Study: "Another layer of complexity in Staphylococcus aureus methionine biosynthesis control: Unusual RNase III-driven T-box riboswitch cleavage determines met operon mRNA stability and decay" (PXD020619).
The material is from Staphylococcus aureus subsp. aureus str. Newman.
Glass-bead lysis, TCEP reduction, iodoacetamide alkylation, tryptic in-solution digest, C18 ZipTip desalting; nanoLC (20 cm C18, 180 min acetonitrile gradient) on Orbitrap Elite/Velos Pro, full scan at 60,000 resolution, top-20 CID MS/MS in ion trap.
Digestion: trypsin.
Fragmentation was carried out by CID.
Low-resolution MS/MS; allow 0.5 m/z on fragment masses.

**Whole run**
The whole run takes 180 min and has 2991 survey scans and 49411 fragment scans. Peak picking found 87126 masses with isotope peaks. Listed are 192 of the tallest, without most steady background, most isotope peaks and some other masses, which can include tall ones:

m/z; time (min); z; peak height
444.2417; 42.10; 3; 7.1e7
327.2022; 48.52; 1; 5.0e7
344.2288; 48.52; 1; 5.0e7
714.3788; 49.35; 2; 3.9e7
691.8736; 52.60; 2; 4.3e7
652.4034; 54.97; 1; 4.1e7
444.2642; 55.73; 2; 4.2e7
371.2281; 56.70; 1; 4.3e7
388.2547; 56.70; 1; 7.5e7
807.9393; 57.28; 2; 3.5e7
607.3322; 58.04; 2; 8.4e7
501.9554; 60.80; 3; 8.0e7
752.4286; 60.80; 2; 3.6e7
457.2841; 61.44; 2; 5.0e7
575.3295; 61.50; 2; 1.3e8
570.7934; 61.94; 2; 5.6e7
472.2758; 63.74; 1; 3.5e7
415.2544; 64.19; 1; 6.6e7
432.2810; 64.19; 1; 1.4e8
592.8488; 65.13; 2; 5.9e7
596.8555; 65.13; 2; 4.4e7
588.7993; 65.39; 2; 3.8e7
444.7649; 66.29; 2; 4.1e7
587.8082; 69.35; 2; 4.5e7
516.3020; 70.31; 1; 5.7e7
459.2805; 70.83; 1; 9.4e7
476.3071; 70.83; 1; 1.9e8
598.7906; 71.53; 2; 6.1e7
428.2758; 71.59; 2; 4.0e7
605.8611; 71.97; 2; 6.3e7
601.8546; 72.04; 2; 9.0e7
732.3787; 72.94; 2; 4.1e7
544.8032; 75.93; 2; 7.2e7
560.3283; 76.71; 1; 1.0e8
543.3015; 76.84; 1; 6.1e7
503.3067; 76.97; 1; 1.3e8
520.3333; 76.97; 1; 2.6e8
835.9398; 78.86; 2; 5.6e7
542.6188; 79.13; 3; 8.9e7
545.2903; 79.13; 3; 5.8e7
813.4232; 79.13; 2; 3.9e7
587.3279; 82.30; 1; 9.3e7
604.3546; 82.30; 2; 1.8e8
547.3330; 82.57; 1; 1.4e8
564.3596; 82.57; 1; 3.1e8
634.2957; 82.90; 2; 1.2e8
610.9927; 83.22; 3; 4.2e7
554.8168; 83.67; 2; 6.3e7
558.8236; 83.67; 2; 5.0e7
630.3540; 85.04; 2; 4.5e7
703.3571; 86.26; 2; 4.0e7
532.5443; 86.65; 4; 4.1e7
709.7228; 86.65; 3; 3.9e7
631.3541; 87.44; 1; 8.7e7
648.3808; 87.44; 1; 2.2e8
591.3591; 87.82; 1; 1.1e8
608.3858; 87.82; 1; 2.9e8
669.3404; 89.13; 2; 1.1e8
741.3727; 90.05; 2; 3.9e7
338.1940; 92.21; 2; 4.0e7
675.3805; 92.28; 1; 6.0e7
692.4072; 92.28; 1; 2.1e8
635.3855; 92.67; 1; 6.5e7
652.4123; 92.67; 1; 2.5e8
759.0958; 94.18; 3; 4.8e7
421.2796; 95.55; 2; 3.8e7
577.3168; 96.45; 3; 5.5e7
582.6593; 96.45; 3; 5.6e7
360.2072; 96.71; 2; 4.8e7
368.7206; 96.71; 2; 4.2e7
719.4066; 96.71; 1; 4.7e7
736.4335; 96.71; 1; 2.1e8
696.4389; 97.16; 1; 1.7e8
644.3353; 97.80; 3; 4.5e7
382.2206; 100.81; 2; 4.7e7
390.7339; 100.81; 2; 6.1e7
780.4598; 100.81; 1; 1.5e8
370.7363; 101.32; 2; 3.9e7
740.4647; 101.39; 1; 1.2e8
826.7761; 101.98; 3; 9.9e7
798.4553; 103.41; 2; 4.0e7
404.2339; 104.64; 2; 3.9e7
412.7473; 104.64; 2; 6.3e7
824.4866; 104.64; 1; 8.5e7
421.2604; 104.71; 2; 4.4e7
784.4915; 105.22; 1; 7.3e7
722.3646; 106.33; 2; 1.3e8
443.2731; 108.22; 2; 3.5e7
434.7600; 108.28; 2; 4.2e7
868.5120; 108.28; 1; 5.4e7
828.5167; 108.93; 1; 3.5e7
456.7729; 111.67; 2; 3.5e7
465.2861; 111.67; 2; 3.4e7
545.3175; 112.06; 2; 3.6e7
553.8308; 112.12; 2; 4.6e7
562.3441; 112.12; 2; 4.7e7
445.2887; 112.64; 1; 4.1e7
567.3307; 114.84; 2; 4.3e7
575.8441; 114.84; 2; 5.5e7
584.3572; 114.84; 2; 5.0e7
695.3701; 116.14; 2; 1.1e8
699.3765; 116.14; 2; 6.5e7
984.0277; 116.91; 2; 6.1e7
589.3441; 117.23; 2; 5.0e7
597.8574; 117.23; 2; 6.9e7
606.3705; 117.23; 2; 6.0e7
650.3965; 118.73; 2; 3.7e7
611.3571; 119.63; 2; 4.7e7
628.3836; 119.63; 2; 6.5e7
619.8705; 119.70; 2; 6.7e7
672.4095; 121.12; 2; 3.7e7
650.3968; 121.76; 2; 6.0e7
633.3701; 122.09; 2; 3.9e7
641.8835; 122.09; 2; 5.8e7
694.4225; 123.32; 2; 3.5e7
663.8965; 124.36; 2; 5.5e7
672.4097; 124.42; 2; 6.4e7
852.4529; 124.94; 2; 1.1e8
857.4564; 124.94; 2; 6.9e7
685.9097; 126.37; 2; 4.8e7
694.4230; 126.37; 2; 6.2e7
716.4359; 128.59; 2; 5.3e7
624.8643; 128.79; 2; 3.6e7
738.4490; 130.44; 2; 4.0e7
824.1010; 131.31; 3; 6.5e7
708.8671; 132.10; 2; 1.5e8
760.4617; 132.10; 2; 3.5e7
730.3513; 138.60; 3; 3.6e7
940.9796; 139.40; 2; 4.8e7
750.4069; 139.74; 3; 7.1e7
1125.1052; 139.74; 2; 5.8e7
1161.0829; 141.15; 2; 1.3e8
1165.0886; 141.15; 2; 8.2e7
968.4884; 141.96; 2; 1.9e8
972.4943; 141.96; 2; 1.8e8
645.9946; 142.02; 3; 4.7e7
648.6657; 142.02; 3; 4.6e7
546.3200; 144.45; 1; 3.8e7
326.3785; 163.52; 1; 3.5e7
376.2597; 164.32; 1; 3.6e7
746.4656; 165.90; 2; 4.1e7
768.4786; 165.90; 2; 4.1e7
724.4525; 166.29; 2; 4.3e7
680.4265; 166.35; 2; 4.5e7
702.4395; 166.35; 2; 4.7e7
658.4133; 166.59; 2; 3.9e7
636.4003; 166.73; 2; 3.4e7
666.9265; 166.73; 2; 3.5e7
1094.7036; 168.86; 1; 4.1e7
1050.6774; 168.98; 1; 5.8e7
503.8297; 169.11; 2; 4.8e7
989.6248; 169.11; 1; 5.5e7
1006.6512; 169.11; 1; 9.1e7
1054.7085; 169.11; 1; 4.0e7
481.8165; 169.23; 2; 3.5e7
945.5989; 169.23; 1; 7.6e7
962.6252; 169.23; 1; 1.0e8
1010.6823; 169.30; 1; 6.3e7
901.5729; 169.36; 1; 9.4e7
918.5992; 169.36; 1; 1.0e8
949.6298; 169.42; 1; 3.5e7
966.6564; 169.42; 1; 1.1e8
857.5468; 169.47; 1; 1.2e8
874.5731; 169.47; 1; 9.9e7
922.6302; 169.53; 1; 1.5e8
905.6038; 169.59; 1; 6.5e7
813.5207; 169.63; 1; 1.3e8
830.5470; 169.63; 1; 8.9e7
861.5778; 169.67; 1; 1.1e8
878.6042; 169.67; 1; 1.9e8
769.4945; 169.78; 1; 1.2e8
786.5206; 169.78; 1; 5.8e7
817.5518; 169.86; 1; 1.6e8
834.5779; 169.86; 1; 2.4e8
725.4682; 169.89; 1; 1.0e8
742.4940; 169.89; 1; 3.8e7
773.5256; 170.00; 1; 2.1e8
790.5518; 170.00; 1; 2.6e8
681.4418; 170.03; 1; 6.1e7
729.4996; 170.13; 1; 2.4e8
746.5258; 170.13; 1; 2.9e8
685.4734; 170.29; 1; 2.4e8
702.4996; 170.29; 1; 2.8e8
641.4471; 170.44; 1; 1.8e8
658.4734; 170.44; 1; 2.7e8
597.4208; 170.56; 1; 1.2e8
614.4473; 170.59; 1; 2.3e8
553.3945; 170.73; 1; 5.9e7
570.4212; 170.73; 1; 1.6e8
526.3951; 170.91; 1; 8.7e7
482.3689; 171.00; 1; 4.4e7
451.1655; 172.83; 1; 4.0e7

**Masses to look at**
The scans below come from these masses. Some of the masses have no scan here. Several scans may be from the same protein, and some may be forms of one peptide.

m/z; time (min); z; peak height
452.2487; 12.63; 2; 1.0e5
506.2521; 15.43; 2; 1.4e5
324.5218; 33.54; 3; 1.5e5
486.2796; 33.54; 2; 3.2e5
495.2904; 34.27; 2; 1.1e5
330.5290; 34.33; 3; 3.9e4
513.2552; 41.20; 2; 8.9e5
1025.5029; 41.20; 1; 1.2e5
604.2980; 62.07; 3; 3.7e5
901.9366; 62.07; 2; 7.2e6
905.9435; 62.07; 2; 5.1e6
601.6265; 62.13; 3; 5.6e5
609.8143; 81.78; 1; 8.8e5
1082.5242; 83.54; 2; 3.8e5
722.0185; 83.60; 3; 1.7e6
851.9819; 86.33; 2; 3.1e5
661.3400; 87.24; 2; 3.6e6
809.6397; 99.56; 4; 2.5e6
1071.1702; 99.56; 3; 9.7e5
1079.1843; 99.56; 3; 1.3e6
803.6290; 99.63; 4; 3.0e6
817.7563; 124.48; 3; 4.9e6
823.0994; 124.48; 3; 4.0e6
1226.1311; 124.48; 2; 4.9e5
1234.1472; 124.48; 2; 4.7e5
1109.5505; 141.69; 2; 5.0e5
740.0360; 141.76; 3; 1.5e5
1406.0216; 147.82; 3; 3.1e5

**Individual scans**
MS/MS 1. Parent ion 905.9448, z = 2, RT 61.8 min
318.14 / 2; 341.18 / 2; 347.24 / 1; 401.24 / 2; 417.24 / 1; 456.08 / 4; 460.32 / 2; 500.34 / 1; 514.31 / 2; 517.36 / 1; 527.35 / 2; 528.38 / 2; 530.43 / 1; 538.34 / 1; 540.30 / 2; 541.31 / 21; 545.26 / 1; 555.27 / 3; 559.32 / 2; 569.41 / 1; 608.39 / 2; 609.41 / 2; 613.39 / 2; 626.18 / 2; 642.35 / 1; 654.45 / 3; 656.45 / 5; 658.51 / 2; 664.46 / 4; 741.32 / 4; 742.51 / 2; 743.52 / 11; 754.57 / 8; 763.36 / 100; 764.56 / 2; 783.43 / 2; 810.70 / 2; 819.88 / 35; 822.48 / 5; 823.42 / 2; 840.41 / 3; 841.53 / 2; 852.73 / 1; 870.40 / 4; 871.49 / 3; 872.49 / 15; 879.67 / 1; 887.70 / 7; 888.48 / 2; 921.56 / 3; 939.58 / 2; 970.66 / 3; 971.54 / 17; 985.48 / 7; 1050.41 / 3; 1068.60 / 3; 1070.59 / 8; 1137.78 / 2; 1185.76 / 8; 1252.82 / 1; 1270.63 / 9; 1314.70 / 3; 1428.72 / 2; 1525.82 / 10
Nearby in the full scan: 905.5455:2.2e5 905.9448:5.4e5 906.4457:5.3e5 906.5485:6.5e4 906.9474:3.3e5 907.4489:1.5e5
Peak annotations:
mz,ion
541.31,y5
609.41,b6-NH3
656.45,y6
741.32,b7
742.51,b7+i
743.52,y7
754.57,y14-H2O²⁺
763.36,y14²⁺
819.88,y15²⁺
822.48,b8-H2O
840.41,b8
841.53,b8+i
872.49,y8
921.56,b9-H2O
939.58,b9
971.54,y9
1068.60,b10
1070.59,y10
1185.76,y11
1270.63,b12
1314.70,y12
1525.82,y14
Possible identities:
1) ATLPNEDVVESDPSTTK(+8) (0.99)
Source protein: Small ribosomal subunit protein bS1 (rpsA, Q99U14)

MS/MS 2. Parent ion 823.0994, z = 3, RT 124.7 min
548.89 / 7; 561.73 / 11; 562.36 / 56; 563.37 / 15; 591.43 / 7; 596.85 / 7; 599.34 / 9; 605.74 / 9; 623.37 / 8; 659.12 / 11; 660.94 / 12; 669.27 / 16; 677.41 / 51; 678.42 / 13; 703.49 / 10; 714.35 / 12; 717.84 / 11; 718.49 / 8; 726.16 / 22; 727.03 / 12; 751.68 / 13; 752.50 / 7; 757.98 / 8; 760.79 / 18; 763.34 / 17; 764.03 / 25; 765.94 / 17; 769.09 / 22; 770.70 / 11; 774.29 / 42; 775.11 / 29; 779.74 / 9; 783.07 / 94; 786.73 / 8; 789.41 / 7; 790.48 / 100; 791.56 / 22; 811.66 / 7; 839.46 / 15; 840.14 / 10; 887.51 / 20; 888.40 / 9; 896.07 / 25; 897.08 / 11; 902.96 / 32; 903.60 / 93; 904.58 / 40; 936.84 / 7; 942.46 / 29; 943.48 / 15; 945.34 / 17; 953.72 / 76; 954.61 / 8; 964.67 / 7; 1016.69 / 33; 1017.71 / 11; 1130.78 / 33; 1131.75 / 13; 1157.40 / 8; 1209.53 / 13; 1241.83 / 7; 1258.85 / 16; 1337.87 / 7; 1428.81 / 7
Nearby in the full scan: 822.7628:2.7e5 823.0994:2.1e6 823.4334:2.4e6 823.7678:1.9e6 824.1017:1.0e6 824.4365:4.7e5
Peak annotations:
mz,ion
548.89,b10²⁺
562.36,y4
563.37,y4+i
599.34,b5
669.27,b12²⁺
677.41,y5
678.42,y5+i
714.35,b6
783.07,b14²⁺
790.48,y6
791.56,y6+i
811.66,y14-H2O²⁺
839.46,b15²⁺
896.07,b16²⁺
903.60,y7
904.58,y7+i
942.46,b8
943.48,b8+i
953.72,b17²⁺
1016.69,y8
1017.71,y8+i
1130.78,y9
1131.75,y9+i
1157.40,b20²⁺
1209.53,b11
1241.83,y10-NH3
1258.85,y10
1337.87,b12
1428.81,y12
Possible identities:
1) IK(+8)DAYDNNPGLQNLLLDPYFK(+8) (0.99)
Source protein: 6-phosphogluconate dehydrogenase, decarboxylating (gnd, P63334)

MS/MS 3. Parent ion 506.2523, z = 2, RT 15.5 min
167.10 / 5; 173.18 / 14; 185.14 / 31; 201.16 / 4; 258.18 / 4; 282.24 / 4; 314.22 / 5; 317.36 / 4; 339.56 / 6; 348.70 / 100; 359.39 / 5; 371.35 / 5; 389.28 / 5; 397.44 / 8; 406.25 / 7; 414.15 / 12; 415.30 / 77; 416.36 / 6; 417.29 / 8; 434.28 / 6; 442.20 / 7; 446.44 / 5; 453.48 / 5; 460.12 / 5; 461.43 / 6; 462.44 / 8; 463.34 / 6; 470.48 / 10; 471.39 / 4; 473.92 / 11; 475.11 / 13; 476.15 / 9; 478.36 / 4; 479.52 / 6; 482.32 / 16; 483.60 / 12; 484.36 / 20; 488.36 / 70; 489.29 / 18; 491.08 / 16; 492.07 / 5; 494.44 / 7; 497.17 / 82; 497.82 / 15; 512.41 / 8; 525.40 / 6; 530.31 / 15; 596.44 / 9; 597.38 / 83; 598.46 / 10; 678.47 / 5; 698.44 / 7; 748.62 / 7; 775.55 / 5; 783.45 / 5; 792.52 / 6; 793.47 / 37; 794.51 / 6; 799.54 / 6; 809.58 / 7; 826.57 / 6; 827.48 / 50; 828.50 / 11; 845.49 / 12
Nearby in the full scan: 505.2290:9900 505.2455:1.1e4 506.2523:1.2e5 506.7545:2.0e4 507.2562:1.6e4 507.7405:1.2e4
Peak annotations:
mz,ion
173.18,a2
185.14,y1
201.16,b2
314.22,y2
348.70,y5²⁺
415.30,y3
416.36,y3+i
482.32,b4
497.17,precursor-H2O²⁺
530.31,y4
597.38,b5
598.46,b5+i
678.47,y5-H2O
698.44,b6
827.48,b7
828.50,b7+i
Possible identities:
1) SIDR(+10)DTER(+10) (0.99)
Source protein: Small ribosomal subunit protein bS1 (rpsA, Q99U14)

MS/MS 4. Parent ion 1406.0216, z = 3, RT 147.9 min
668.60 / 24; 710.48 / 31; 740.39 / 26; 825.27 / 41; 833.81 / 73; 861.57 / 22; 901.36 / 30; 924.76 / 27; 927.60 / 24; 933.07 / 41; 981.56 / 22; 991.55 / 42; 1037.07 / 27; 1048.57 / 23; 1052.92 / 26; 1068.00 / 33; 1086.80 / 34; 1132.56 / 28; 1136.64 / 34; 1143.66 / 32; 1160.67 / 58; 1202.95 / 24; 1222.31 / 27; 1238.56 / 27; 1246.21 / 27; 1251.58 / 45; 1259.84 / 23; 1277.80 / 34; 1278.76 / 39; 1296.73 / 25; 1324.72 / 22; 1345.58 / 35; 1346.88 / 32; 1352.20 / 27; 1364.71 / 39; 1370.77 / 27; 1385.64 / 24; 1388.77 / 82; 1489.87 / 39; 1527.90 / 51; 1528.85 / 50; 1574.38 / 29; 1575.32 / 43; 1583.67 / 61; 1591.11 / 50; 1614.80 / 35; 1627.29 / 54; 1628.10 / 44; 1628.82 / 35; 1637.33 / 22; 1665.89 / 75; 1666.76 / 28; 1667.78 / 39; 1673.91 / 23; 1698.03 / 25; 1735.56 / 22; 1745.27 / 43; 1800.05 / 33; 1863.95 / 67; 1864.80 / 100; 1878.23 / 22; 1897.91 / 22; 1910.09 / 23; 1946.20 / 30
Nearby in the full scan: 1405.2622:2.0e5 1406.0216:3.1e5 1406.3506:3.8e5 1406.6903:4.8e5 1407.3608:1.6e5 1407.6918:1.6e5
Peak annotations: no ion series assigned
Possible identities: unassigned

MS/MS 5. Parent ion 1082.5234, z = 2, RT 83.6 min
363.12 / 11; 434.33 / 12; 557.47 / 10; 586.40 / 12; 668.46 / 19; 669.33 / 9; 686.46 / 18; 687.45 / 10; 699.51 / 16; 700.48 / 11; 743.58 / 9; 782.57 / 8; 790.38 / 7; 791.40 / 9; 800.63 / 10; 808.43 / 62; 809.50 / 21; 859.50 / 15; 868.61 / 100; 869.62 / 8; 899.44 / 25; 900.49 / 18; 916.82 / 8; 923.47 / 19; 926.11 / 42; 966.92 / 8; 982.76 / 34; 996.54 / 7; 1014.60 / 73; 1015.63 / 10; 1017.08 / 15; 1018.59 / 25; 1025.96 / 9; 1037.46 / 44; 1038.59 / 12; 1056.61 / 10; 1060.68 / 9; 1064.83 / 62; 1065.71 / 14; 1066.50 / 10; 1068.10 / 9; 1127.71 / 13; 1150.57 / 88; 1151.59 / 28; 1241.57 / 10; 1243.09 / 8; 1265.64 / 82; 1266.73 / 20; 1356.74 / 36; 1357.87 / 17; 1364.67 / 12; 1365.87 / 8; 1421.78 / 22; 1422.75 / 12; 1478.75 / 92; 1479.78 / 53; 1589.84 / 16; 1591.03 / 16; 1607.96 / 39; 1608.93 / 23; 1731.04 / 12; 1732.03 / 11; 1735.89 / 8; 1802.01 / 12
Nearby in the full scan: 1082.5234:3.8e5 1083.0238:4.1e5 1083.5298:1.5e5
Peak annotations:
mz,ion
363.12,y3
434.33,y4
557.47,b5
668.46,b6-H2O
686.46,b6
687.45,b6+i
743.58,b7
782.57,b8-H2O
790.38,y7-H2O
791.40,y7-NH3
800.63,b8 or b15-H2O²⁺
808.43,y7
809.50,y7+i
859.50,y16-H2O²⁺
868.61,y16²⁺
899.44,b9
900.49,b9+i
916.82,y17-H2O²⁺
923.47,y8
926.11,y17²⁺
982.76,y18²⁺
996.54,b10-H2O
1014.60,b10
1015.63,b10+i
1017.08,y19-H2O²⁺
1025.96,y19²⁺
1037.46,y9
1038.59,y9+i
1127.71,b11
1150.57,y10
1151.59,y10+i
1241.57,b12
1265.64,y11
1266.73,y11+i
1356.74,b13
1357.87,b13+i
1364.67,y12
1365.87,y12+i
1421.78,y13
1422.75,y13+i
1478.75,y14
1479.78,y14+i
1589.84,a15 or y15-H2O
1607.96,y15
1608.93,y15+i
1731.04,b16
1732.03,b16+i
1735.89,y16
1802.01,b17
Possible identities:
1) ISIDKEGGVDLNDC(cam)TLASEK (0.99)
Source protein: Ribosome maturation factor RimP (rimP, A6QGG5)

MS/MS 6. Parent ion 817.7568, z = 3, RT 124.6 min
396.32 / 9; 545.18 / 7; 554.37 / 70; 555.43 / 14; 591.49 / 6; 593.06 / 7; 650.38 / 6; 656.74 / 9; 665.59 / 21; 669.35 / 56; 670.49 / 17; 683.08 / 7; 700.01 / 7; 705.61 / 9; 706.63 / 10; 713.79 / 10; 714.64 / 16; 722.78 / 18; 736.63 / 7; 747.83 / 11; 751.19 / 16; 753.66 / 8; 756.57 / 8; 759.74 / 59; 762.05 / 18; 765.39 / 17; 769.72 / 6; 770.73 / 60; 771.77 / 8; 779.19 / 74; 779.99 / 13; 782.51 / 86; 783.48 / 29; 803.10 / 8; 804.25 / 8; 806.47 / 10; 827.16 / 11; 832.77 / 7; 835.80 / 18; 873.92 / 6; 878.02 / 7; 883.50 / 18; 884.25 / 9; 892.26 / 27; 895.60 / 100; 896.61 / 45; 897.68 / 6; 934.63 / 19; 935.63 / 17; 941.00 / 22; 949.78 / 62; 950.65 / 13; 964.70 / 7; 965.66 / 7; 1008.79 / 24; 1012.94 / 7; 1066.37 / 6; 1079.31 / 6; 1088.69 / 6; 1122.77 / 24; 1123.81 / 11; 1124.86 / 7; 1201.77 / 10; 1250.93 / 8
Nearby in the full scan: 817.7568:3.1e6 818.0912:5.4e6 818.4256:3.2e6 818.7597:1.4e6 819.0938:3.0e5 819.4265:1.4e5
Peak annotations:
mz,ion
545.18,b10²⁺
554.37,y4
555.43,y4+i
591.49,b5
665.59,b12²⁺
669.35,y5
670.49,y5+i
722.78,b13²⁺
759.74,y13²⁺
765.39,y6-NH3
779.19,b14²⁺
782.51,y6
783.48,y6+i
835.80,b15²⁺
892.26,b16²⁺
895.60,y7
896.61,y7+i
934.63,b8
949.78,b17²⁺
1008.79,y8
1012.94,y17²⁺
1088.69,b10
1122.77,y9
1123.81,y9+i
1201.77,b11
1250.93,y10
Possible identities:
1) IKDAYDNNPGLQNLLLDPYFK (0.99)
Source protein: 6-phosphogluconate dehydrogenase, decarboxylating (gnd, P63334)

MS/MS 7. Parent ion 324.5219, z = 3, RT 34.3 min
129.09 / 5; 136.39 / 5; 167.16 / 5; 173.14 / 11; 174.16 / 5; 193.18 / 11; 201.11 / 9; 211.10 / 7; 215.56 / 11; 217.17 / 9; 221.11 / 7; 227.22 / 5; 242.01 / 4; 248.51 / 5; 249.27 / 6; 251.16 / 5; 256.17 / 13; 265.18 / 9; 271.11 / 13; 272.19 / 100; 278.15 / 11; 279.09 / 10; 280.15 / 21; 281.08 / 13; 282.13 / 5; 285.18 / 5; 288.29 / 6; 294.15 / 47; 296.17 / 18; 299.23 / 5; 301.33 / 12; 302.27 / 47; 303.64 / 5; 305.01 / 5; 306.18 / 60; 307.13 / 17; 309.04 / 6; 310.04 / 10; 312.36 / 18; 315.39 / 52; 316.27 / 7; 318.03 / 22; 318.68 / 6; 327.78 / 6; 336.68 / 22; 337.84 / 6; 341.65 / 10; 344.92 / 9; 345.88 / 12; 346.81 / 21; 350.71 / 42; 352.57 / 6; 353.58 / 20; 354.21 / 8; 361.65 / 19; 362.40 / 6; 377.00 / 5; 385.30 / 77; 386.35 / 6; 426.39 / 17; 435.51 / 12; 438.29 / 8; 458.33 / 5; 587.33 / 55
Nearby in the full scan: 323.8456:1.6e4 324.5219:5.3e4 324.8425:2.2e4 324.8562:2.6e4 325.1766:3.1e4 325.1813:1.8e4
Peak annotations:
mz,ion
173.14,b3²⁺
193.18,y3²⁺
272.19,y2
294.15,b5²⁺
350.71,b6²⁺
385.30,y3
386.35,y3+i
458.33,b4
587.33,b5
Possible identities:
1) TKDIEIPR (0.95)
Source protein: Ribosome maturation factor RimP (rimP, A6QGG5)

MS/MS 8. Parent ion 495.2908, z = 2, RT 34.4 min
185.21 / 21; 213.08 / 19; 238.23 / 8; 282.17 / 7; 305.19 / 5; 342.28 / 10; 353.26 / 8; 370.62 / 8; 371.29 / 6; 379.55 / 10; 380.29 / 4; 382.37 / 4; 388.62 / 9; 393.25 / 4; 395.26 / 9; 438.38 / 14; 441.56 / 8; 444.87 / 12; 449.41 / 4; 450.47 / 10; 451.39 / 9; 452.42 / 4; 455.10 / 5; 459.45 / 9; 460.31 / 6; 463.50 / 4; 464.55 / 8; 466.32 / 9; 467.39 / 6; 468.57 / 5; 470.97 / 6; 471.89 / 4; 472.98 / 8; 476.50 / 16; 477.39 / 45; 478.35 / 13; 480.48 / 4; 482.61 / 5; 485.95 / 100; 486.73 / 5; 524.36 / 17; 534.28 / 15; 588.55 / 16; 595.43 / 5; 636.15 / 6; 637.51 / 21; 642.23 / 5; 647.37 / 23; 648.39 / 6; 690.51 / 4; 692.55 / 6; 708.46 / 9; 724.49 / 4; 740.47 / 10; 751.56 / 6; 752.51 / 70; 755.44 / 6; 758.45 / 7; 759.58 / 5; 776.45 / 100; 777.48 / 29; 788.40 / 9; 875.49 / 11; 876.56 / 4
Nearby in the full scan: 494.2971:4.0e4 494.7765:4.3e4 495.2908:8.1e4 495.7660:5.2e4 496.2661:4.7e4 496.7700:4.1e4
Peak annotations:
mz,ion
185.21,y1
238.23,b2
282.17,y2
353.26,b3
395.26,y3
438.38,a4
444.87,y7²⁺
466.32,b4
485.95,precursor-H2O²⁺
524.36,y4
595.43,b5
637.51,y5
690.51,b6-H2O
708.46,b6
752.51,y6
788.40,b7-NH3
Possible identities:
1) TK(+8)DIEIPR(+10) (0.99)
Source protein: Ribosome maturation factor RimP (rimP, A6QGG5)

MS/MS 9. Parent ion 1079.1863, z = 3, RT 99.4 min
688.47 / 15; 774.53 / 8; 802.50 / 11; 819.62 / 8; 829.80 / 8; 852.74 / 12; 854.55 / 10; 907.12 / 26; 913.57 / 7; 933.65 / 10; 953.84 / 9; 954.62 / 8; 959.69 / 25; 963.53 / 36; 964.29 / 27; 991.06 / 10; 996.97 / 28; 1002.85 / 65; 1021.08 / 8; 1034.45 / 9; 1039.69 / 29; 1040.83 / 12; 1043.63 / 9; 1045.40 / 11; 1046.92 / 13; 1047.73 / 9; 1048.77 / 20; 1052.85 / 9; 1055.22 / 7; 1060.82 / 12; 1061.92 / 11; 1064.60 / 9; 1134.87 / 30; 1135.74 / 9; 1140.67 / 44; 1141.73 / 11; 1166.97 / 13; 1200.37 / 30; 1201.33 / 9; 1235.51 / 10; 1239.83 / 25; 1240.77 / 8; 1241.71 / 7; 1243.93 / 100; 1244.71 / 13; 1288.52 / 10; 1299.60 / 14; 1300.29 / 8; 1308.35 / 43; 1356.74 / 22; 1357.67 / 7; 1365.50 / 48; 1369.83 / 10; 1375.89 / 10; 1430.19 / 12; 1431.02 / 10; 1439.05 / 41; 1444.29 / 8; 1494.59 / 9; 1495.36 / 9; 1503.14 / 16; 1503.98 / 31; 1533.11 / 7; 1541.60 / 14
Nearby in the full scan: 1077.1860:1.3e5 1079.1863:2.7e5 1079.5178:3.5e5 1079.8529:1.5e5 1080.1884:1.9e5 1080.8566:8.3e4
Peak annotations:
mz,ion
688.47,y12²⁺
774.53,y14²⁺
819.62,b7-H2O
907.12,y16²⁺
913.57,b24³⁺
963.53,y17²⁺
1002.85,y26³⁺
1021.08,y18²⁺
1039.69,y9
1040.83,y9+i
1048.77,b18²⁺
1064.60,b9-NH3
1134.87,y20²⁺
1140.67,y10
1141.73,y10+i
1200.37,y21²⁺
1239.83,y11
1240.77,y11+i
1243.93,y22²⁺
1308.35,y23²⁺
1365.50,y24²⁺
1369.83,b24²⁺
1375.89,y12
1439.05,y25²⁺
1541.60,b27²⁺
Possible identities:
1) TEEFNESMINDIK(+8)EGDK(+8)VTGEVQQVEDK(+8) (0.99)
Source protein: Small ribosomal subunit protein bS1 (rpsA, Q99U14)

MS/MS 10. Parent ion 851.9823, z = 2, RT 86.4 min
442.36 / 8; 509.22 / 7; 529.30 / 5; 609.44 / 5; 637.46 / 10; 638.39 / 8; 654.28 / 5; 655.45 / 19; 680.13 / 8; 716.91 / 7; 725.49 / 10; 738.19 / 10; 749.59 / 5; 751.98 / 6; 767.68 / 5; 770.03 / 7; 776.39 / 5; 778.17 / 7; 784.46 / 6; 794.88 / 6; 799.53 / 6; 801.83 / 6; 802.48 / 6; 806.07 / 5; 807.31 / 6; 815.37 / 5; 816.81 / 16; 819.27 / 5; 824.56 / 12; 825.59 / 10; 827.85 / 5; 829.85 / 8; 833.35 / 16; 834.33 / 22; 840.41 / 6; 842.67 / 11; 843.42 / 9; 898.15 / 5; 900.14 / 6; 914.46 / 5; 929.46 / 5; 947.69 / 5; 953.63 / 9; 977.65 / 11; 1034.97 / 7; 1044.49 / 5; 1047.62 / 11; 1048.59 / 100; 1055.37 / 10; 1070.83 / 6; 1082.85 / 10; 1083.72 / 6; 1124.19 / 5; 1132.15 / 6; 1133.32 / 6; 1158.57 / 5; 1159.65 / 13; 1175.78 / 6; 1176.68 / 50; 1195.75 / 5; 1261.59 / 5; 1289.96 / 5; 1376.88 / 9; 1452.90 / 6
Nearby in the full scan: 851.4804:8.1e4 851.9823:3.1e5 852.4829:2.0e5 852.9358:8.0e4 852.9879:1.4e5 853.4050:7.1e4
Peak annotations:
mz,ion
509.22,b5-H2O
609.44,y5
637.46,b6-H2O
655.45,b6
977.65,b9-H2O
1048.59,y9
1159.65,y10-NH3
1176.68,y10
1289.96,y11
1376.88,y12
Possible identities:
1) LNVSIQPNEVNLQVK(+8) (0.99)
Source protein: Uncharacterized protein (NWMN_2063, A0A0H3KE83)

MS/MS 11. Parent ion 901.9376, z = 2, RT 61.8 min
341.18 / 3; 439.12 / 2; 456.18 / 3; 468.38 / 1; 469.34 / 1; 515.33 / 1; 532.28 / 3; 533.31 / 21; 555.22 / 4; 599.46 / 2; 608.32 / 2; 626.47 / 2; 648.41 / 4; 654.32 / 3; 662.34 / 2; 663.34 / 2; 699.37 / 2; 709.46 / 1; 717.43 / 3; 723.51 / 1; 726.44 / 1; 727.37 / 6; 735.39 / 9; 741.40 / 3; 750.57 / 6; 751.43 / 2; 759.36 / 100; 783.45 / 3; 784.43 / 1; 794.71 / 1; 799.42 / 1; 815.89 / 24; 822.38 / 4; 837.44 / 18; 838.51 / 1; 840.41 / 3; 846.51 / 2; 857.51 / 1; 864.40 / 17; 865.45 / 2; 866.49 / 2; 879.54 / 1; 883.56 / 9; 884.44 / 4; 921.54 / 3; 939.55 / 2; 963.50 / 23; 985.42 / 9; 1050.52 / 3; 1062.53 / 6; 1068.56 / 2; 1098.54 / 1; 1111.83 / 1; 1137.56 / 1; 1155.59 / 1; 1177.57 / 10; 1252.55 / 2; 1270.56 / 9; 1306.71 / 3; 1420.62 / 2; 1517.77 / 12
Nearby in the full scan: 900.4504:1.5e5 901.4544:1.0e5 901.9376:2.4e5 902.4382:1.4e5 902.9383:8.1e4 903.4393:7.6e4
Against scan 1, this peptide measures about 8.01 Da lighter. Shared peaks include scan 1's b7, b8, b9, b10 and b12. Moved by the same mass: scan 1's y5 to 533.31, y6 to 648.41, y7 to 735.39, y8 to 864.40, y9 to 963.50.
Peak annotations:
mz,ion
533.31,y5
608.32,b6-H2O
626.47,b6
648.41,y6
717.43,y7-H2O
735.39,y7
741.40,b7
759.36,y14²⁺
815.89,y15²⁺
822.38,b8-H2O
840.41,b8
846.51,y8-H2O
864.40,y8
865.45,y8+i
921.54,b9-H2O
939.55,b9
963.50,y9
1050.52,b10-H2O
1062.53,y10
1068.56,b10
1137.56,b11-H2O
1155.59,b11
1177.57,y11
1252.55,b12-H2O
1270.56,b12
1306.71,y12
1517.77,y14
Possible identities:
1) ATLPNEDVVESDPSTTK (0.99)
Source protein: Small ribosomal subunit protein bS1 (rpsA, Q99U14)

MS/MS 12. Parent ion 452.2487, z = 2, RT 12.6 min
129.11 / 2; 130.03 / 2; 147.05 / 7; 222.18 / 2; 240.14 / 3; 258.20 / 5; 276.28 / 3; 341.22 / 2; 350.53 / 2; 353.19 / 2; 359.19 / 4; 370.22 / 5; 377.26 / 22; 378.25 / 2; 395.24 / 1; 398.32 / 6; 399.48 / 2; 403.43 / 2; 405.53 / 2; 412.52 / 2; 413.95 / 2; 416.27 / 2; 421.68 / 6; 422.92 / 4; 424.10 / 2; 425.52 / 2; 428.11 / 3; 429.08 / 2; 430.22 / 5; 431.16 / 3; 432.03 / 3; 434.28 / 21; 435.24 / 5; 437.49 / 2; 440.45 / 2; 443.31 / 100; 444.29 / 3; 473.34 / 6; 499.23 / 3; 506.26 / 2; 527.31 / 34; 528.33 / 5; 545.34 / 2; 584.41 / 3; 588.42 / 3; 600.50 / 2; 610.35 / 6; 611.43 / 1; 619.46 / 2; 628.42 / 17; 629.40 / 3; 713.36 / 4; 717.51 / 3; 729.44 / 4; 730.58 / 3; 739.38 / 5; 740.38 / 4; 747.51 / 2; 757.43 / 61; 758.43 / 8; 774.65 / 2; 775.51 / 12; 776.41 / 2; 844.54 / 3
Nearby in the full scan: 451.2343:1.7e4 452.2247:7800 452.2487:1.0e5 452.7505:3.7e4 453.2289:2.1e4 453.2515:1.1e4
Peak annotations:
mz,ion
258.20,y2-H2O
276.28,y2
359.19,y3-H2O
377.26,y3
378.25,y3+i
398.32,b3
399.48,b3+i
443.31,precursor-H2O²⁺
527.31,b4
528.33,b4+i
610.35,b5-H2O
619.46,y5
628.42,b5
629.40,b5+i
739.38,b6-H2O
757.43,b6
758.43,b6+i
Possible identities:
1) RQLETEK (0.99)
Source protein: Small ribosomal subunit protein bS1 (rpsA, Q99U14)

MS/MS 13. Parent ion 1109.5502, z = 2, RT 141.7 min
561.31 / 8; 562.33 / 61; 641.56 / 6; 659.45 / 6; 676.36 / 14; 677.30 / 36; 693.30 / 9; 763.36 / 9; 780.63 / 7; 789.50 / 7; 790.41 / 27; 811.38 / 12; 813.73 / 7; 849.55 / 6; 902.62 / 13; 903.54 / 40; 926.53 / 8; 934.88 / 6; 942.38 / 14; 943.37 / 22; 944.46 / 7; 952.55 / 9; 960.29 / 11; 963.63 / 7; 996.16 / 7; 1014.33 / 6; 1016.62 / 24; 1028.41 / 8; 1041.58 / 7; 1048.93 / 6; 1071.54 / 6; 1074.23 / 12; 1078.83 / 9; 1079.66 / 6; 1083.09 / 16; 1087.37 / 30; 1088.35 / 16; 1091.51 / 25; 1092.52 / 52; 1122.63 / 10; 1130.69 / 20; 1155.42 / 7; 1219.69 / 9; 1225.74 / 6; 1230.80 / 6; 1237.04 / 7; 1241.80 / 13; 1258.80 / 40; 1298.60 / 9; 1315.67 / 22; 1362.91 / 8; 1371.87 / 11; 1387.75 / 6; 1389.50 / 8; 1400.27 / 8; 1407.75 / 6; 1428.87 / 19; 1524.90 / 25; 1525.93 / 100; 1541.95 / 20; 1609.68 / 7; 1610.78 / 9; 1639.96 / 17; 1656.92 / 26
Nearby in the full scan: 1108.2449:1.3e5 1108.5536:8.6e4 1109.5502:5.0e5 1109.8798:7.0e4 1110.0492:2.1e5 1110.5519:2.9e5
Compared with scan 2, this peptide measures about 249.19 Da lighter. The peaks in common include scan 2's y4, y5, y7, y8, y9, y10 and y12. Shifted by that mass: scan 2's b8 to 693.30 (b6 here).
Peak annotations:
mz,ion
561.31,b5-H2O
562.33,y4
659.45,y5-H2O
676.36,b6-NH3
677.30,y5
693.30,b6
790.41,b7 or y6
903.54,y7
942.38,b9-H2O
943.37,b9-NH3
944.46,b9-NH3+i
1016.62,y8
1071.54,b10-NH3
1130.69,y9
1241.80,y10-NH3
1258.80,y10
1298.60,b12-NH3
1315.67,b12
1371.87,y11
1428.87,y12
1525.93,y13
1541.95,b14
1639.96,y14
1656.92,b15
Possible identities:
1) DAYDNNPGLQNLLLDPYFK(+8) (0.99)
Source protein: 6-phosphogluconate dehydrogenase, decarboxylating (gnd, P63334)

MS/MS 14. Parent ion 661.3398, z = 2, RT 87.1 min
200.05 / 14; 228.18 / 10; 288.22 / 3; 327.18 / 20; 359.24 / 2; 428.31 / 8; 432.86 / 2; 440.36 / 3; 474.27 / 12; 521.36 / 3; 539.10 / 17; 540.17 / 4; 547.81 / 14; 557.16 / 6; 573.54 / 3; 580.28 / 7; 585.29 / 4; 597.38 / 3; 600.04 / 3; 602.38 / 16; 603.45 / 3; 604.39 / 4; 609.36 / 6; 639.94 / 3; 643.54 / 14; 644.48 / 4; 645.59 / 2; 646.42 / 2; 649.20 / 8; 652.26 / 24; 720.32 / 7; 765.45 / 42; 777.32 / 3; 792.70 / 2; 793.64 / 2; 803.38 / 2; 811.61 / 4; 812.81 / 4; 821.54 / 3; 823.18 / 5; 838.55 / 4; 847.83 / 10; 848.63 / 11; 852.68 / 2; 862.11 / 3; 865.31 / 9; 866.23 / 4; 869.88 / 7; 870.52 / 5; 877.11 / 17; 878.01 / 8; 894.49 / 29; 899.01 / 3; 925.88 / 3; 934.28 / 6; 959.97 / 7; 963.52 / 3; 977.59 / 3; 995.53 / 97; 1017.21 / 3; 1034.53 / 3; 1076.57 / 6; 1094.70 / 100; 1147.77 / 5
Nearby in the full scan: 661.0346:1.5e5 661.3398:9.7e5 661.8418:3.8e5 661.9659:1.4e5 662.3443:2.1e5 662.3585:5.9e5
Peak annotations:
mz,ion
200.05,a2
228.18,b2
288.22,y2
327.18,b3
359.24,y3
428.31,b4
474.27,y4
547.81,y9²⁺
585.29,y5-NH3
602.38,y5
603.45,y5+i
604.39,y10²⁺
652.26,precursor-H2O²⁺
720.32,b6
765.45,y6
848.63,b7
894.49,y7
963.52,b8
977.59,y8-H2O
995.53,y8
1034.53,b9
1076.57,y9-H2O
1094.70,y9
Possible identities:
1) NIVTEYQDALR (0.99)
Source protein: 6-phosphogluconate dehydrogenase, decarboxylating (gnd, P63334)

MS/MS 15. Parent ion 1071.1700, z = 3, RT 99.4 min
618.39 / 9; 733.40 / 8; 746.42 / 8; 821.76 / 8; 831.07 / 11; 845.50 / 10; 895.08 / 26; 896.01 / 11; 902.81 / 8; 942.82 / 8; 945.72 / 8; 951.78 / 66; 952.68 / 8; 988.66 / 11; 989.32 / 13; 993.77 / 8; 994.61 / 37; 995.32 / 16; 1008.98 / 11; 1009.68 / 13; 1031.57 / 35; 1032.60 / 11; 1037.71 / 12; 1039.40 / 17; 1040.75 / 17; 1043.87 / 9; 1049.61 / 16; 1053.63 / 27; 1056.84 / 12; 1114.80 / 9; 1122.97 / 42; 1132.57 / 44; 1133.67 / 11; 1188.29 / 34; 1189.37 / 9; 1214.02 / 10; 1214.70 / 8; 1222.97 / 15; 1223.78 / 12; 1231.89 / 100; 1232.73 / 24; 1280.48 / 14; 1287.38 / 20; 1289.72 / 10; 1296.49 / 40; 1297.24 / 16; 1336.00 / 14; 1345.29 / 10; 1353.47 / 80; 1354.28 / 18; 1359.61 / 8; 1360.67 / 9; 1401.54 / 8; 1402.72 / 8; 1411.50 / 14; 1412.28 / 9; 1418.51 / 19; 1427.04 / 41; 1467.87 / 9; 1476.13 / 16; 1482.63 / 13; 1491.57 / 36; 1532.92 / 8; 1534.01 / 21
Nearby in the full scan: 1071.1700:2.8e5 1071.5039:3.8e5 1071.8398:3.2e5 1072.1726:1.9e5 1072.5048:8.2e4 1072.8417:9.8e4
Against scan 9, this peptide measures about 24.05 Da lighter. Moved by the same mass, divided by the ion's charge: scan 9's y16²⁺ to 895.08, y18²⁺ to 1008.98, y20²⁺ to 1122.97, y21²⁺ to 1188.29, y23²⁺ to 1296.49.
Peak annotations:
mz,ion
618.39,y5
733.40,b6-NH3
746.42,y6
831.07,y15²⁺
845.50,y7
895.08,y16²⁺
945.72,y25-H2O³⁺
951.78,y17²⁺ or y25³⁺
994.61,y26³⁺
1008.98,y18²⁺
1031.57,y9
1032.60,y9+i
1037.71,y27³⁺
1040.75,b18²⁺
1122.97,y20²⁺
1132.57,y10
1133.67,y10+i
1188.29,y21²⁺
1214.70,y11-NH3
1231.89,y22²⁺ or y11
1296.49,y23²⁺
1353.47,y24²⁺
1359.61,y12
1411.50,b25²⁺
1427.04,y25²⁺
1476.13,b26²⁺
1491.57,y26²⁺
Possible identities:
1) TEEFNESMINDIKEGDKVTGEVQQVEDK (0.99)
Source protein: Small ribosomal subunit protein bS1 (rpsA, Q99U14)

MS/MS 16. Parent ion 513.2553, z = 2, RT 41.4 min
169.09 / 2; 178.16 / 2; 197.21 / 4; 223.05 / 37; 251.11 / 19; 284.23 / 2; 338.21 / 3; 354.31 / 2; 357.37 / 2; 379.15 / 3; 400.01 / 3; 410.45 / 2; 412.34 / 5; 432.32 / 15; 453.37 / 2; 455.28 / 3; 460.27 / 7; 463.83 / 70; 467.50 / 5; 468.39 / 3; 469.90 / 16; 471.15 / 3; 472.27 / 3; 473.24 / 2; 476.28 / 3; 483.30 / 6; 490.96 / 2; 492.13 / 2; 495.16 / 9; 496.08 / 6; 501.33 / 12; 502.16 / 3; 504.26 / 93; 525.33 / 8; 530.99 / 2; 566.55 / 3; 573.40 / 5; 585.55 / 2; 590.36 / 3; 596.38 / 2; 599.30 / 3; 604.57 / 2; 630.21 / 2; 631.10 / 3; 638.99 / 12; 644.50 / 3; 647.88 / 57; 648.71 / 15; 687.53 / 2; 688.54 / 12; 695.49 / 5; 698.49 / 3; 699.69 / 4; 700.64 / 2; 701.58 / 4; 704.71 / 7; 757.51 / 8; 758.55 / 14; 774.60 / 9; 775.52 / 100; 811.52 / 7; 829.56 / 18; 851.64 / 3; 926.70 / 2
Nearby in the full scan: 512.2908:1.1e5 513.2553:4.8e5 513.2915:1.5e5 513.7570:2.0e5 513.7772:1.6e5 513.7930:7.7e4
Peak annotations:
mz,ion
223.05,a2
251.11,b2
284.23,y2
338.21,b3
412.34,y3
469.90,y7²⁺
483.30,b4-H2O
501.33,b4
502.16,b4+i
504.26,precursor-H2O²⁺
525.33,y4
596.38,b5-H2O
688.54,y5
757.51,y6-H2O
758.55,y6-NH3
775.52,y6
Possible identities:
1) SYSYLQEK(+8) (0.99)
Source protein: Small ribosomal subunit protein bS1 (rpsA, Q99U14)

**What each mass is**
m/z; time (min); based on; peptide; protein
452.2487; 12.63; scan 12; RQLETEK; rpsA
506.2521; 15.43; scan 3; SIDR(+10)DTER(+10); rpsA
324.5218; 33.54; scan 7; TKDIEIPR; rimP
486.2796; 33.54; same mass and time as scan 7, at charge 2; TKDIEIPR; rimP
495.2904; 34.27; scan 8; TK(+8)DIEIPR(+10); rimP
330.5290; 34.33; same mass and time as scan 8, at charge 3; TK(+8)DIEIPR(+10); rimP
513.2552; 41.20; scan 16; SYSYLQEK(+8); rpsA
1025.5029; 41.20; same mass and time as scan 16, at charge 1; SYSYLQEK(+8); rpsA
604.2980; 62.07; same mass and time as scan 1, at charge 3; ATLPNEDVVESDPSTTK(+8); rpsA
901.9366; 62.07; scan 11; ATLPNEDVVESDPSTTK; rpsA
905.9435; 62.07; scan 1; ATLPNEDVVESDPSTTK(+8); rpsA
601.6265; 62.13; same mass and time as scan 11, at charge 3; ATLPNEDVVESDPSTTK; rpsA
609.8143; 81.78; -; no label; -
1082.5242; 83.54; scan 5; ISIDKEGGVDLNDC(cam)TLASEK; rimP
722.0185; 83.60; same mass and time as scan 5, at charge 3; ISIDKEGGVDLNDC(cam)TLASEK; rimP
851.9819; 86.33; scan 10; LNVSIQPNEVNLQVK(+8); Uncharacterized protein (A0A0H3KE83)
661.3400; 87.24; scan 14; NIVTEYQDALR; gnd
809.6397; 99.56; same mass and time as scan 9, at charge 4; TEEFNESMINDIK(+8)EGDK(+8)VTGEVQQVEDK(+8); rpsA
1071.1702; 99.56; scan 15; TEEFNESMINDIKEGDKVTGEVQQVEDK; rpsA
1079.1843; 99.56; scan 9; TEEFNESMINDIK(+8)EGDK(+8)VTGEVQQVEDK(+8); rpsA
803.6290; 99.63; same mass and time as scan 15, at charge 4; TEEFNESMINDIKEGDKVTGEVQQVEDK; rpsA
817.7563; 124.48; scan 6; IKDAYDNNPGLQNLLLDPYFK; gnd
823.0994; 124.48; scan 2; IK(+8)DAYDNNPGLQNLLLDPYFK(+8); gnd
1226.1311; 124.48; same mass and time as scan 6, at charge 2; IKDAYDNNPGLQNLLLDPYFK; gnd
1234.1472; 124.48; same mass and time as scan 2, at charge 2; IK(+8)DAYDNNPGLQNLLLDPYFK(+8); gnd
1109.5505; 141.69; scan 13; DAYDNNPGLQNLLLDPYFK(+8); gnd
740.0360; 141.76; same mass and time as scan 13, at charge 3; DAYDNNPGLQNLLLDPYFK(+8); gnd
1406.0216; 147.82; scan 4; no label; -

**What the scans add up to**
- Scans 1, 3, 9, 11, 12, 15 and 16: 5 peptides of Small ribosomal subunit protein bS1 (rpsA, Q99U14). These scans cover residues 2-29, 90-104, 249-256 and 349-365 of its 391 residues.
- Scans 2, 6, 13 and 14: 3 peptides of 6-phosphogluconate dehydrogenase, decarboxylating (gnd, P63334). These scans cover residues 373-404 of its 468 residues.
- Scans 5, 7 and 8: 2 peptides of Ribosome maturation factor RimP (rimP, A6QGG5). These scans cover residues 39-58 and 136-143 of its 155 residues.